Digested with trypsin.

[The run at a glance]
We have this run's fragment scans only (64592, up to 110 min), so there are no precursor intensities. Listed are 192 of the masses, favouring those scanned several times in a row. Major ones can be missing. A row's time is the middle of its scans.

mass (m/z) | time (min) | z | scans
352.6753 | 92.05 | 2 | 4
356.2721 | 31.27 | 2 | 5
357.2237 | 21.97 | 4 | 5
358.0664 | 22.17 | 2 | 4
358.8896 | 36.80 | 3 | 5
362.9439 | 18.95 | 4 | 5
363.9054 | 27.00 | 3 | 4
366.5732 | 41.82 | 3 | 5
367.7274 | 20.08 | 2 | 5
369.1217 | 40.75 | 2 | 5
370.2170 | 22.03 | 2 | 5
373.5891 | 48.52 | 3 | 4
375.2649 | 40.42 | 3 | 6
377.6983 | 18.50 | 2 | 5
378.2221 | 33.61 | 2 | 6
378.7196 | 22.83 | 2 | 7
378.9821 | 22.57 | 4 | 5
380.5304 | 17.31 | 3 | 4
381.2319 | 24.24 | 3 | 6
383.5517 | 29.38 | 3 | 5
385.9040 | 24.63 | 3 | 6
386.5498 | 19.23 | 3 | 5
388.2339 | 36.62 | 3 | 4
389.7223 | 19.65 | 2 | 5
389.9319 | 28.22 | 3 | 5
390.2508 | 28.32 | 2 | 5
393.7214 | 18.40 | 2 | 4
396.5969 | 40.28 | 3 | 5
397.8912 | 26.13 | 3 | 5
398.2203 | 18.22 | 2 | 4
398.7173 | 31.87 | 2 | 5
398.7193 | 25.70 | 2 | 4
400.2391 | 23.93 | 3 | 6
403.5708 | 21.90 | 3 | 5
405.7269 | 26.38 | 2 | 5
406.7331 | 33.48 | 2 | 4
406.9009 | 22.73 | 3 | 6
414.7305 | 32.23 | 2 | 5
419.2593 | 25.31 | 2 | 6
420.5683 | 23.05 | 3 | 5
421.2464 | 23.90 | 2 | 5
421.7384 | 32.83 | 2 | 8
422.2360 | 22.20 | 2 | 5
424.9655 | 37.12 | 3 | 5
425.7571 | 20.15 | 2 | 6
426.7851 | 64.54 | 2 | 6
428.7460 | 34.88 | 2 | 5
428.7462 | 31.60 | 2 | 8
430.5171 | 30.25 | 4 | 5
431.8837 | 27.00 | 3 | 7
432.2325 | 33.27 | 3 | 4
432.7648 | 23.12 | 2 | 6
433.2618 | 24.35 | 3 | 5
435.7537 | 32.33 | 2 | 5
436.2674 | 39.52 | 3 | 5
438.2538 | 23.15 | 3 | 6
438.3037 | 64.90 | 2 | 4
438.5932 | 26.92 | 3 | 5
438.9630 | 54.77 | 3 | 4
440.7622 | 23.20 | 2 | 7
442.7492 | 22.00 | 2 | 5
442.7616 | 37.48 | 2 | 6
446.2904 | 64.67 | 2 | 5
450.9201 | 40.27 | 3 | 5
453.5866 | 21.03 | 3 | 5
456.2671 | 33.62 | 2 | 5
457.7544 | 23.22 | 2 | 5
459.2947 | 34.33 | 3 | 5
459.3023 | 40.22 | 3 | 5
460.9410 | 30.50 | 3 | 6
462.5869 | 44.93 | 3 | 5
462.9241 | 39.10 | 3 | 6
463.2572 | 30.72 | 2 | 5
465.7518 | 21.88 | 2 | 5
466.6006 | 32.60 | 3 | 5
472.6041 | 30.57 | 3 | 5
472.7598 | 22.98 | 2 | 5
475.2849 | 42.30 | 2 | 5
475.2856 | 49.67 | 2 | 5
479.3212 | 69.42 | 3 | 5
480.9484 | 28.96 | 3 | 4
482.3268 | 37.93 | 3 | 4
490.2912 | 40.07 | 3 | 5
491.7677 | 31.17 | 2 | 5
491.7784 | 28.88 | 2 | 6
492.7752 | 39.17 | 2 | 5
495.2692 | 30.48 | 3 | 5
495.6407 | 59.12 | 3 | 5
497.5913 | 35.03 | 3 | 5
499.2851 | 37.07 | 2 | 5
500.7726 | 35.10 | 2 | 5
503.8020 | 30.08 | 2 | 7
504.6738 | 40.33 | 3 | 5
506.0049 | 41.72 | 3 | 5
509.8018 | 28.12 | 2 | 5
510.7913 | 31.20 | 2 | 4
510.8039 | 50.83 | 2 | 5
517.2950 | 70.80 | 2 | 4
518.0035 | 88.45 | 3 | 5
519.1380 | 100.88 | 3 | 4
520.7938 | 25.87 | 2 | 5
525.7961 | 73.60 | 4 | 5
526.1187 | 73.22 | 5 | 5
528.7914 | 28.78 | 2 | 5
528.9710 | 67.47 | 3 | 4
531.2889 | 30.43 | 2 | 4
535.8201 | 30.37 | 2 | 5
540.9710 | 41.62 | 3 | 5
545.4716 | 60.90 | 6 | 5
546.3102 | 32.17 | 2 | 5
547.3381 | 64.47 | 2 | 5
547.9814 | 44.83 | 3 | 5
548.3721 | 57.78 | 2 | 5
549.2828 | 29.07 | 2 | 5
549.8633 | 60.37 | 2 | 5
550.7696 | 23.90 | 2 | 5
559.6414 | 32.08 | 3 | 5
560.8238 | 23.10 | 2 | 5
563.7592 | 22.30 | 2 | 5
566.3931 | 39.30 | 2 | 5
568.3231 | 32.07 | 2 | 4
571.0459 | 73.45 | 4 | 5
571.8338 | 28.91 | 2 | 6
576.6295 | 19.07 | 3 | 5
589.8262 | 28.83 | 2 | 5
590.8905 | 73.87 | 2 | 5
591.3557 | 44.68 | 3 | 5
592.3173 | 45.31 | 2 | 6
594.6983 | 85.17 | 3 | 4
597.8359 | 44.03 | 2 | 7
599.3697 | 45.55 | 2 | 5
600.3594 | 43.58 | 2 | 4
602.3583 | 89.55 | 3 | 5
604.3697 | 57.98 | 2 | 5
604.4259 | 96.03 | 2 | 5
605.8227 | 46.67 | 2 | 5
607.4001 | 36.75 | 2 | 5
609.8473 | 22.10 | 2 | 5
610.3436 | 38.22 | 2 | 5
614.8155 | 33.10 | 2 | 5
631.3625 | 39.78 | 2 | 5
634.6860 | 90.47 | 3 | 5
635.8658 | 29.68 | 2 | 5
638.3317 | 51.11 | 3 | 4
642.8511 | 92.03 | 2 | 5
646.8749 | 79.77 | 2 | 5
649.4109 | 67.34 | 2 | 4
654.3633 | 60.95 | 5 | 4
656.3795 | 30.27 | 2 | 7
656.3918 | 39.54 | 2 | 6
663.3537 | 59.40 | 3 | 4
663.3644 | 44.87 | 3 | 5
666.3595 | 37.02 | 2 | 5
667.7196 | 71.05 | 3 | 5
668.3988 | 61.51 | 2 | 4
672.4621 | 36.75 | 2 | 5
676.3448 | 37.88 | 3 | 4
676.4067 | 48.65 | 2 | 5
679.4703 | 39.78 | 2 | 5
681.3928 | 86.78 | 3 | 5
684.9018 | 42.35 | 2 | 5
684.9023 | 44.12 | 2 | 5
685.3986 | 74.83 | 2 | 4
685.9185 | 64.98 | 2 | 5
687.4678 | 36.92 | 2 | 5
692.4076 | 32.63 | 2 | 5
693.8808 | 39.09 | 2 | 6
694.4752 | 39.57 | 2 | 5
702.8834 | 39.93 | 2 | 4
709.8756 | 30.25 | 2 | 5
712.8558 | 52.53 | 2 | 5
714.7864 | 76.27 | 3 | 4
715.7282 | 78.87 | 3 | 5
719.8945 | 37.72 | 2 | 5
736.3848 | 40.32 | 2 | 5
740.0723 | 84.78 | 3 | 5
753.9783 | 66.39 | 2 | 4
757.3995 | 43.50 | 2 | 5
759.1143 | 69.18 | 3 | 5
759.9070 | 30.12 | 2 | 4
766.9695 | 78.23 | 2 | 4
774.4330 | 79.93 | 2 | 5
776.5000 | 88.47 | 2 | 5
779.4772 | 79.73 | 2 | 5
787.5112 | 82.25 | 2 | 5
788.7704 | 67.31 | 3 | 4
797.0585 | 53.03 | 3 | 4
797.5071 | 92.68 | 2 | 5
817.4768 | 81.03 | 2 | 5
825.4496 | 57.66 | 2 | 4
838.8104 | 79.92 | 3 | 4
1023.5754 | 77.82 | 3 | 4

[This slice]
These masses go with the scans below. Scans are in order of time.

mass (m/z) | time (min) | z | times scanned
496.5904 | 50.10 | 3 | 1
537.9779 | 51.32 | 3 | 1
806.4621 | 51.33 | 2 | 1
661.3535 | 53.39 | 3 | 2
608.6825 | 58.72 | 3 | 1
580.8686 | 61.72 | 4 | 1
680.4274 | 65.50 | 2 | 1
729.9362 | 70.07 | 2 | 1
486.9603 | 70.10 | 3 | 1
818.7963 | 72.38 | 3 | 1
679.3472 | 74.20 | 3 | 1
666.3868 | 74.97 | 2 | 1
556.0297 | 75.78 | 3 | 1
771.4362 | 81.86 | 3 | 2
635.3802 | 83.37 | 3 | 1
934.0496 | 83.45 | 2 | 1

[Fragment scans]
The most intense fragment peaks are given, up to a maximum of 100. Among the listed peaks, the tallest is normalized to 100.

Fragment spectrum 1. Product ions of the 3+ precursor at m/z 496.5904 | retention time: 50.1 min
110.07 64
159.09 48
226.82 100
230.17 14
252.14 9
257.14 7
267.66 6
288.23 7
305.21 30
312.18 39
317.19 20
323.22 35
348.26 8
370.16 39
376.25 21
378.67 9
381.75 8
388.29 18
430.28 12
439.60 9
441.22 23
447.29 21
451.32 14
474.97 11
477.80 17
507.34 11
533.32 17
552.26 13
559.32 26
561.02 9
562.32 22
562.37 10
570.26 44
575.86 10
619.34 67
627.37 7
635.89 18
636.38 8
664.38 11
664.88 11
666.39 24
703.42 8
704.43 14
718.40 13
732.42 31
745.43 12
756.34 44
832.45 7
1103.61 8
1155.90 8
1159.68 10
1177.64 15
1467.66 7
Peptide: (+304.21)-AADGLWEEHR, probability 99%
Labelled peaks: 110.07: imm. H, 159.09: imm. W, 305.21: whole tag, 312.18: y2+, 348.26: a1+, 370.16: y5-NH3++, 376.25: b1+, 378.67: y5++, 441.22: y3+, 447.29: b2+, 552.26: y4-H2O+, 562.32: b3+, 570.26: y4+, 619.34: b4+, 704.43: a5+, 732.42: b5+, 756.34: y5+

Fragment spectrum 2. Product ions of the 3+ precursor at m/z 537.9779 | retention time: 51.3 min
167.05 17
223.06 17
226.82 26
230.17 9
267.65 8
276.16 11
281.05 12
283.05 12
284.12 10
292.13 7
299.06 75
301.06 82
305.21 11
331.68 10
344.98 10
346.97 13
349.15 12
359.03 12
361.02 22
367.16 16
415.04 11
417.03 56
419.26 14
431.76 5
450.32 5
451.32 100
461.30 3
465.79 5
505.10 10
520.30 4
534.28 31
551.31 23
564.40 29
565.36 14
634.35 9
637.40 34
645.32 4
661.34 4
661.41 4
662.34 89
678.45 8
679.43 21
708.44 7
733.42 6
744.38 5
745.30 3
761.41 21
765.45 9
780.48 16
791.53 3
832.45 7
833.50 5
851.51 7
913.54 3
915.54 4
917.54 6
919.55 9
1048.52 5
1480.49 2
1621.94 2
Peptide: (+304.21)-NDQVATDLK(+304.21), probability 99%
Labelled peaks: 305.21: whole tag, 419.26: b1+, 451.32: y1+, 534.28: b2+, 564.40: y2+, 634.35: a3+, 645.32: b3-NH3+, 661.41: y3-H2O+, 662.34: b3+, 679.43: y3+, 733.42: a4+, 744.38: b4-NH3+, 761.41: b4+, 780.48: y4+, 832.45: b5+, 833.50: y5-H2O+, 851.51: y5+, 1048.52: b7+

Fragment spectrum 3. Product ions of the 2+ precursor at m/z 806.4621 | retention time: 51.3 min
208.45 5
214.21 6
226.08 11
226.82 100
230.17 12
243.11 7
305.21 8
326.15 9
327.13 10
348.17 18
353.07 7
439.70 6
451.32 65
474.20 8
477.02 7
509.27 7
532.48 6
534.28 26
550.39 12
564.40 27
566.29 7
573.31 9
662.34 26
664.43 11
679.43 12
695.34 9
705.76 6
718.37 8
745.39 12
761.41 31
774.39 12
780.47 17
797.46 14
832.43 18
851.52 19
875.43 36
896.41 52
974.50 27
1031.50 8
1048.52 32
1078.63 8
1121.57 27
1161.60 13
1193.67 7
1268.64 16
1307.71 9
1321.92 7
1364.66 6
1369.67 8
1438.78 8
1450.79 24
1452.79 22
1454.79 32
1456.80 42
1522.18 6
Same neutral mass as scan 2, at another charge and at about the same time. Shared peaks include that scan's b3+, b4+, b7+, y1+, y2+, y3+, y4+ and y5+.
Peptide: (+304.21)-NDQVATDLK(+304.21), probability 99%
Labelled peaks: 305.21: whole tag, 451.32: y1+, 534.28: b2+, 564.40: y2+, 662.34: b3+, 679.43: y3+, 761.41: b4+, 780.47: y4+, 797.46: parent-H2O++, 851.52: y5+, 1031.50: b7-NH3+, 1048.52: b7+, 1078.63: y7+, 1161.60: b8+, 1193.67: y8+

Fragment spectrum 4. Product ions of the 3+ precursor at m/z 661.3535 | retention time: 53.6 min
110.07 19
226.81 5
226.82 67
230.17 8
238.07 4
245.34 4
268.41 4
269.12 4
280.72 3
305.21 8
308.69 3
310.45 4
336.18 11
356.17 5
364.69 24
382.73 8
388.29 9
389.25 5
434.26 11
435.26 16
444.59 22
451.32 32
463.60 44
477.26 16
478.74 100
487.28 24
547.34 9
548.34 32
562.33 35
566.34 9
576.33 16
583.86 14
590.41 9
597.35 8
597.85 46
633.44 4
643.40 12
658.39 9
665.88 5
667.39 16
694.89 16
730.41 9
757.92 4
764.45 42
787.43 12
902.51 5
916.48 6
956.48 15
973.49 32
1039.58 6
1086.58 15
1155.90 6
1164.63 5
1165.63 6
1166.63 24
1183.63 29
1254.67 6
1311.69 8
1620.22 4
Peptide: (+304.21)-HNDGLDYVPTDK(+304.21), probability 99%
Labelled peaks: 110.07: imm. H, 305.21: whole tag, 336.18: b3++, 356.17: b4-NH3++, 364.69: b4++, 382.73: y4++, 451.32: y1+, 478.74: b6++, 548.34: y2-H2O+, 566.34: y2+, 667.39: y3+, 764.45: y4+, 956.48: b6+, 1254.67: y8+, 1311.69: y9+
Probable co-eluting peptide: (+304.21)-AGK(+304.21)EEAHGAPLGEEEVALAR, charge 4, m/z 661.37; its peaks: 658.39: y6+, 787.43: y7+, 916.48: y8+, 973.49: y9+, 1086.58: y10+, 1183.63: y11+

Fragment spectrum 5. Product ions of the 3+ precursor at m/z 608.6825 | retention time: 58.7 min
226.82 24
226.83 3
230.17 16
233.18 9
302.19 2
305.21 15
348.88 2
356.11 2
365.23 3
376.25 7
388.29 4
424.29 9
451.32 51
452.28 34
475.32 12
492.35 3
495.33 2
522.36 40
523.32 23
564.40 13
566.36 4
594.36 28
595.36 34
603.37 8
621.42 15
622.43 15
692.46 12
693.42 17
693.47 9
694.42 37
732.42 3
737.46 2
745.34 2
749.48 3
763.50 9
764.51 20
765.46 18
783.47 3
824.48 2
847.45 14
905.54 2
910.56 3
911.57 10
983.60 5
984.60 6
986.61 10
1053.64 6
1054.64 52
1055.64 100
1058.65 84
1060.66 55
Peptide: (+304.21)-AVQEDLDGQIK(+304.21), probability 90%
Labelled peaks: 305.21: whole tag, 376.25: b1+, 451.32: y1+, 475.32: b2+, 564.40: y2+, 603.37: b3+, 692.46: y3+, 732.42: b4+, 749.48: y4+, 847.45: b5+

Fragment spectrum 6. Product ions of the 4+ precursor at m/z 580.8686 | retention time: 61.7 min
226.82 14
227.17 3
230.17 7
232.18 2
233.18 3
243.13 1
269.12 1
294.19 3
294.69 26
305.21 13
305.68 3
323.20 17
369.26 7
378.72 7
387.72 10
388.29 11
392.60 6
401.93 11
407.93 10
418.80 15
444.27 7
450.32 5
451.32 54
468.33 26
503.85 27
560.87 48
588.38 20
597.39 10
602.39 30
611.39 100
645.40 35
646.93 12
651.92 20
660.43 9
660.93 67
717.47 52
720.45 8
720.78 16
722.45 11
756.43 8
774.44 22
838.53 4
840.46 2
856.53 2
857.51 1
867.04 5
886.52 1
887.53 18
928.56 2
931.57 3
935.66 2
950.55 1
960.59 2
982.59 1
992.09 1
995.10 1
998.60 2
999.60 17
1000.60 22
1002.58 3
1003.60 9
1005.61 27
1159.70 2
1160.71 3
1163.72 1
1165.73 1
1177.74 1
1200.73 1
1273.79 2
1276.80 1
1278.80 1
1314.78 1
Peptide: (+304.21)-K(+304.21)VVANTVLLEGHK(+304.21), probability 99%
Labelled peaks: 227.17: int(LL), 243.13: int(LE), 294.69: y2++, 305.21: whole tag, 323.20: y3++, 369.26: b1++, 378.72: y4-H2O++, 387.72: y4++, 418.80: b2++, 444.27: y5++, 451.32: y1+, 468.33: b3++, 503.85: b4++, 560.87: b5++, 588.38: y2+, 602.39: b6-H2O++, 611.39: b6++, 645.40: y3+, 651.92: b7-H2O++, 660.93: b7++, 717.47: b8++, 756.43: y4-H2O+, 774.44: y4+, 838.53: b10++, 867.04: b11++, 887.53: y5+, 935.66: b3+, 982.59: y6-H2O+, 1000.60: y6+, 1200.73: y8+, 1314.78: y9+

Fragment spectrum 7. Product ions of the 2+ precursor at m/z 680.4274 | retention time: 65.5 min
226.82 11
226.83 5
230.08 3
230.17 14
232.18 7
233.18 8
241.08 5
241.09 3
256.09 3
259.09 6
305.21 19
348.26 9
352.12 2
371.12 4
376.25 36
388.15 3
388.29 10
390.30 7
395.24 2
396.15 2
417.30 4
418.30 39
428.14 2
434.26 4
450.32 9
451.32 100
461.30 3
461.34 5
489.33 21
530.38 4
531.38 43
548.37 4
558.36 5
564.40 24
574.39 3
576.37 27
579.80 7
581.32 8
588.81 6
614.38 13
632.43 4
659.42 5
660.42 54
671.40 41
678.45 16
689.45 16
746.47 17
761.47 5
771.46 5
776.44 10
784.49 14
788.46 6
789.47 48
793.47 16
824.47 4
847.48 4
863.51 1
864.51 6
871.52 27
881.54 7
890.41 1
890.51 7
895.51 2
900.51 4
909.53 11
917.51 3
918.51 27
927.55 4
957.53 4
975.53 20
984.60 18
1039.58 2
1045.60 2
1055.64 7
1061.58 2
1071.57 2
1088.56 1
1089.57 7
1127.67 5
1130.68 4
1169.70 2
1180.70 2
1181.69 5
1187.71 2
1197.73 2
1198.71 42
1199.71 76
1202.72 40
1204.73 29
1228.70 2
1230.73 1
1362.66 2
Peptide: (+304.21)-ALSLGYK(+304.21), probability 99%
Labelled peaks: 305.21: whole tag, 348.26: a1+, 376.25: b1+, 451.32: y1+, 461.34: a2+, 489.33: b2+, 548.37: a3+, 558.36: b3-H2O+, 576.37: b3+, 614.38: y2+, 671.40: y3+, 689.45: b4+, 746.47: b5+, 784.49: y4+, 871.52: y5+, 881.54: a6+, 909.53: b6+, 984.60: y6+
Probable co-eluting peptide: (+304.21)-LLEEEGNSADNLK(+304.21), charge 3, m/z 680.71; its peaks: 531.38: b2+, 564.40: y2+, 660.42: b3+, 678.45: y3+, 789.47: b4+, 793.47: y4+, 864.51: y5+, 918.51: b5+, 975.53: b6+, 1089.57: b7+, 1362.66: b10+

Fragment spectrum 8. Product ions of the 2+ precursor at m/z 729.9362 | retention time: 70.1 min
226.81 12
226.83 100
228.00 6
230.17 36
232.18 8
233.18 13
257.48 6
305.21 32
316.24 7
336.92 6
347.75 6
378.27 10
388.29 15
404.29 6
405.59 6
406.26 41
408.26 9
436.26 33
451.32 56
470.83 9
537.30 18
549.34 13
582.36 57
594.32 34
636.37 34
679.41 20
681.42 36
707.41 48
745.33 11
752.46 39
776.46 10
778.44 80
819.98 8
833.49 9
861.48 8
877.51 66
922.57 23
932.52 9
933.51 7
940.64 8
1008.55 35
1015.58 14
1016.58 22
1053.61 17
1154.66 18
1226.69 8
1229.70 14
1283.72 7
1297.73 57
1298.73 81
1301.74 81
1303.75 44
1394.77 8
Peptide: (+304.21)-TMGLAVMK(+304.21), probability 99%
Labelled peaks: 305.21: whole tag, 378.27: a1+, 406.26: b1+, 451.32: y1+, 537.30: b2+, 582.36: y2+, 594.32: b3+, 679.41: a4+, 681.42: y3+, 707.41: b4+, 752.46: y4+, 778.44: b5+, 877.51: b6+, 922.57: y6+, 1008.55: b7+, 1053.61: y7+

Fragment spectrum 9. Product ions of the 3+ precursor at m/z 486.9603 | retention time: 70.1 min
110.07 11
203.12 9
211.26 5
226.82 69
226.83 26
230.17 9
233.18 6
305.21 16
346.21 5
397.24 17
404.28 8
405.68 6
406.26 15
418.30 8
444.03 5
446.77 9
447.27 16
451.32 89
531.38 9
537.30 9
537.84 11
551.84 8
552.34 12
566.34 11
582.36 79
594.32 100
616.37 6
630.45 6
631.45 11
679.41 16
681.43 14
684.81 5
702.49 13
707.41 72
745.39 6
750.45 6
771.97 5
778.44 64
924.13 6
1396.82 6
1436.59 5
Same neutral mass as scan 8, in a different charge state and at about the same time. The peaks in common include that scan's b1+, b2+, b3+, b4+, b5+, y1+, y2+ and y3+.
Peptide: (+304.21)-TMGLAVMK(+304.21), probability 99%
Labelled peaks: 305.21: whole tag, 406.26: b1+, 451.32: y1+, 537.30: b2+, 582.36: y2+, 594.32: b3+, 679.41: a4+, 681.43: y3+, 707.41: b4+, 750.45: a5+, 778.44: b5+

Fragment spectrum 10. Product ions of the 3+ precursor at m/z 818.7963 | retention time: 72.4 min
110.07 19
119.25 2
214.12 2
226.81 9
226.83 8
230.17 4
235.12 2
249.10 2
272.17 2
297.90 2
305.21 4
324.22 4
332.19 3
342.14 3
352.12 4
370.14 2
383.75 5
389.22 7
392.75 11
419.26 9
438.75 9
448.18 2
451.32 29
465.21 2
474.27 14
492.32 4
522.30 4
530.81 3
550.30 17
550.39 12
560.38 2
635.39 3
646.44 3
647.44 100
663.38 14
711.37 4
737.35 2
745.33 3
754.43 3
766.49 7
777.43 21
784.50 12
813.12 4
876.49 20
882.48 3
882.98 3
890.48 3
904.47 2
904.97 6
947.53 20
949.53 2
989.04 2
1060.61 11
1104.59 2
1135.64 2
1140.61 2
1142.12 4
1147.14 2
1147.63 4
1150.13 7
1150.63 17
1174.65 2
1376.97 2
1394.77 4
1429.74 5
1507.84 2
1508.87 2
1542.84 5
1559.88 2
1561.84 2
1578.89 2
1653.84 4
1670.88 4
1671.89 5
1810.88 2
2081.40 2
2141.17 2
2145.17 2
Peptide: (+304.21)-NMINVALNN(-17.03)GTLQHPVK(+304.21), probability 55%; else (+304.21)-NMINVALN(-17.03)NGTLQHPVK(+304.21), probability 10%; else (+304.21)-NMINVALNNGTLQ(-17.03)HPVK(+304.21), probability 5%
Too few site-determining ions to place the modification firmly.
Labelled peaks, assuming the first: 110.07: imm. H, 214.12: int(NV), 235.12: int(HP), 305.21: whole tag, 324.22: y3++, 370.14: int(NN(-17.03)GT), 392.75: y4++, 419.26: b1+, 451.32: y1+, 522.30: a2+, 550.30: b2+, 550.39: y2+, 635.39: a3+, 647.44: y3+, 663.38: b3+, 754.43: y11++, 766.49: y4-H2O+, 777.43: b4+, 784.50: y4+, 813.12: parent-NH3+++, 876.49: b5+, 904.47: b14++, 947.53: b6+, 1060.61: b7+, 1174.65: b8+, 1394.77: y10+, 1429.74: b11+, 1507.84: y11+, 1578.89: y12+, 1670.88: b13+, 1671.89: b13+ M+1

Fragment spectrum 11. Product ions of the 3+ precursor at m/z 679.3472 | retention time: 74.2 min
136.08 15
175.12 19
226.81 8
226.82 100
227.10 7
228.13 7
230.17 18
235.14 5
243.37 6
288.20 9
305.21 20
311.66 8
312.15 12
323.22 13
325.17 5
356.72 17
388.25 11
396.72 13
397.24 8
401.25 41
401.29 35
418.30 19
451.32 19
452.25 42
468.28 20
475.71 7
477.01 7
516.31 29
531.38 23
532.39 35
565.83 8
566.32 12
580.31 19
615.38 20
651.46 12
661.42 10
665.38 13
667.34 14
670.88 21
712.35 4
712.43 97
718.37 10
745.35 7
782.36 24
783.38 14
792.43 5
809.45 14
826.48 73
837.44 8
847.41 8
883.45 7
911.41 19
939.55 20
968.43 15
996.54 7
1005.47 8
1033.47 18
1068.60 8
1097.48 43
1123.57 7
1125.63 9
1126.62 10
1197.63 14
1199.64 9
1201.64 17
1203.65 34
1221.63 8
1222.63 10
Peptide: (+304.21)-M(+15.99)QSDEGEINPVDILR, probability 99%
Labelled peaks: 175.12: y1+, 228.13: int(IN), 288.20: y2+, 305.21: whole tag, 312.15: int(PVD), 356.72: y6++, 401.29: y3+, 452.25: b1+, 516.31: y4+, 580.31: b2+, 615.38: y5+, 667.34: b3+, 712.43: y6+, 718.37: b4-CH4SO+, 782.36: b4+, 809.45: y7-NH3+, 826.48: y7+, 847.41: b5-CH4SO+, 911.41: b5+, 939.55: y8+, 968.43: b6+, 1033.47: b7-CH4SO+, 1068.60: y9+, 1097.48: b7+, 1125.63: y10+

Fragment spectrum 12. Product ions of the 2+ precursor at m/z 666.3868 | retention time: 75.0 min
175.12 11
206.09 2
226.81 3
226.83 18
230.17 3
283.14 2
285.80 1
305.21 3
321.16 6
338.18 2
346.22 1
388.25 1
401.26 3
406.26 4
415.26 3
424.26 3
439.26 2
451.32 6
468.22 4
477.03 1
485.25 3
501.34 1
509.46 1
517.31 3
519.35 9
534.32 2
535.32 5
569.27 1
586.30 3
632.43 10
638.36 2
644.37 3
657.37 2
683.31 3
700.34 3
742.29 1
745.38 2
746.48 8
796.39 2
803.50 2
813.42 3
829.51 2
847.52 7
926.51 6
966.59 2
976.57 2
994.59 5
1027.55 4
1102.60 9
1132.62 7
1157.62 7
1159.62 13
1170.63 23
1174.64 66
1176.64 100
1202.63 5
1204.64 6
Peptide: (+304.21)-TLLNTFYR, probability 99%
Labelled peaks: 175.12: y1+, 305.21: whole tag, 321.16: y2-NH3+, 338.18: y2+, 406.26: b1+, 468.22: y3-NH3+, 485.25: y3+, 501.34: b2-H2O+, 519.35: b2+, 569.27: y4-NH3+, 586.30: y4+, 632.43: b3+, 683.31: y5-NH3+, 700.34: y5+, 746.48: b4+, 796.39: y6-NH3+, 813.42: y6+, 829.51: b5-H2O+, 847.52: b5+, 926.51: y7+, 966.59: a6+, 976.57: b6-H2O+, 994.59: b6+

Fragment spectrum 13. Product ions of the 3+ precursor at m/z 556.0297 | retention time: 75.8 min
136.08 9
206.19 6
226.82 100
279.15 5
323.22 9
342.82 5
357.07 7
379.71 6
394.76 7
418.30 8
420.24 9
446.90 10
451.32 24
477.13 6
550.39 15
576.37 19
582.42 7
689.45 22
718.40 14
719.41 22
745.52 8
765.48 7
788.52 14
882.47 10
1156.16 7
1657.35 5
Peptide: (+304.21)-ATVIVLSQVK(+304.21), probability 99%
Labelled peaks: 451.32: y1+, 550.39: y2+, 576.37: b3+, 689.45: b4+, 765.48: y4+, 788.52: b5+

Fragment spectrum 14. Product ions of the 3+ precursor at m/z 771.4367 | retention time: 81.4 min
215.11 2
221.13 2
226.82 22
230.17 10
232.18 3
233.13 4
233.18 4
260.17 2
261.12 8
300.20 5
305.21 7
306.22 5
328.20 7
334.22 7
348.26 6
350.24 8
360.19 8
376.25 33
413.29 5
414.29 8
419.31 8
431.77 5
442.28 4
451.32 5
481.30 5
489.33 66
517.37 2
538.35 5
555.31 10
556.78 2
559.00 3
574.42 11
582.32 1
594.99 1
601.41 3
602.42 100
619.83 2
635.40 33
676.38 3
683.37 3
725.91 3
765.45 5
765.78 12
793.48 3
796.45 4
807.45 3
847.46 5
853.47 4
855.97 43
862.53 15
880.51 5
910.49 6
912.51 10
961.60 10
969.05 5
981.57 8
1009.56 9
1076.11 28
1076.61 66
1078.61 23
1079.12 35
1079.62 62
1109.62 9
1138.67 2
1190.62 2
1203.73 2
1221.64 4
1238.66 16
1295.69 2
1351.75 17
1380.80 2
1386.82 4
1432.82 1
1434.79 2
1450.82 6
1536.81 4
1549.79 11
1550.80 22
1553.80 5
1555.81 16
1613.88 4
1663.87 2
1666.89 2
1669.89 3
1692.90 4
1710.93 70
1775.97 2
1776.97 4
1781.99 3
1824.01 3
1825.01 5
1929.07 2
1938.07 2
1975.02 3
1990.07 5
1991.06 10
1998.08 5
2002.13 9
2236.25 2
Peptide: no confident match
A peptide near this m/z would explain some peaks: (+304.21)-ALIPYVIEQTSK(+304.21)GER, charge 3, m/z 771.45; its peaks: 489.33: b2+, 602.42: b3+, 793.48: y4+, 862.53: b5+, 880.51: y5+, 961.60: b6+, 981.57: y6+, 1109.62: y7+, 1203.73: b8+, 1238.66: y8+, 1351.75: y9+, 1450.82: y10+, 1613.88: y11+, 1710.93: y12+, 1824.01: y13+

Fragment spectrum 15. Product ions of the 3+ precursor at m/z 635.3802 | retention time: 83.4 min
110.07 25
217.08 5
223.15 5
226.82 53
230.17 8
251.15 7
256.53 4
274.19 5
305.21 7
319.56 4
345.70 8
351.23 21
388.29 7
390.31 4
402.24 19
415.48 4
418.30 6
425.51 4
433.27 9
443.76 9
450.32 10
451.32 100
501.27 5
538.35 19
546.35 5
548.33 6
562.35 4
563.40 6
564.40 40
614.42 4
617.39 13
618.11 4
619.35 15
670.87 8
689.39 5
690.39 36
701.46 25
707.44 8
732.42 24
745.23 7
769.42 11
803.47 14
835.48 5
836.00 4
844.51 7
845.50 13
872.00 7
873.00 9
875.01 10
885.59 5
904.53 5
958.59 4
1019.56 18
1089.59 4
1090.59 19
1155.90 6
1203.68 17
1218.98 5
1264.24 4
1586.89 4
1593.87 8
Peptide: (+304.21)-GAWALTDALHIK(+304.21), probability 99%
Labelled peaks: 110.07: imm. H, 217.08: int(TD), 223.15: int(LH-CO), 251.15: int(LH), 305.21: whole tag, 351.23: y3++, 433.27: b2+, 451.32: y1+, 564.40: y2+, 619.35: b3+, 670.87: b10++, 690.39: b4+, 701.46: y3+, 803.47: b5+, 885.59: y5+, 904.53: b6+, 1019.56: b7+, 1090.59: b8+, 1203.68: b9+
Probable co-eluting peptide: (+304.21)-EALNLLIQGAQK(+304.21), charge 3, m/z 636.06; its peaks: 707.44: y4+, 732.42: b4+, 845.50: b5+, 958.59: b6+

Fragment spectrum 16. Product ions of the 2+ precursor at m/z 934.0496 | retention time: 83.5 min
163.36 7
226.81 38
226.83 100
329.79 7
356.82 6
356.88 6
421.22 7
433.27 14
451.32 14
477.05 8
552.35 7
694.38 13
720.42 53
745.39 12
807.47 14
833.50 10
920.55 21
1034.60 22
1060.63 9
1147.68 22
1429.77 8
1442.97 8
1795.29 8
Peptide: (+304.21)-QFNLLNLPGDK(+304.21), probability 99%
Labelled peaks: 433.27: b1+, 451.32: y1+, 552.35: a2+, 694.38: b3+, 720.42: y4+, 807.47: b4+, 833.50: y5+, 920.55: b5+, 1034.60: b6+, 1060.63: y7+, 1147.68: b7+

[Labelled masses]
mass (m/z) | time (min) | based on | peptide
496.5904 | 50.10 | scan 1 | (+304.21)-AADGLWEEHR
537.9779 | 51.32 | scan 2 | (+304.21)-NDQVATDLK(+304.21)
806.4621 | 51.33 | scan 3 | (+304.21)-NDQVATDLK(+304.21)
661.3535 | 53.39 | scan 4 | (+304.21)-HNDGLDYVPTDK(+304.21)
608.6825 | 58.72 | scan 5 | (+304.21)-AVQEDLDGQIK(+304.21)
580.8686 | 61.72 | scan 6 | (+304.21)-K(+304.21)VVANTVLLEGHK(+304.21)
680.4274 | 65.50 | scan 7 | (+304.21)-ALSLGYK(+304.21)
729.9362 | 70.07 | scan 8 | (+304.21)-TMGLAVMK(+304.21)
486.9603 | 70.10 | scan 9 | (+304.21)-TMGLAVMK(+304.21)
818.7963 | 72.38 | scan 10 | (+304.21)-NMINVALNN(-17.03)GTLQHPVK(+304.21) (uncertain)
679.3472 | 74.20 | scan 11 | (+304.21)-M(+15.99)QSDEGEINPVDILR
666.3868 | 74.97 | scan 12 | (+304.21)-TLLNTFYR
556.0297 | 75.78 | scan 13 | (+304.21)-ATVIVLSQVK(+304.21)
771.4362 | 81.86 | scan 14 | unknown
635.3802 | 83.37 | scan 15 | (+304.21)-GAWALTDALHIK(+304.21)
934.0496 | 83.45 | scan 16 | (+304.21)-QFNLLNLPGDK(+304.21)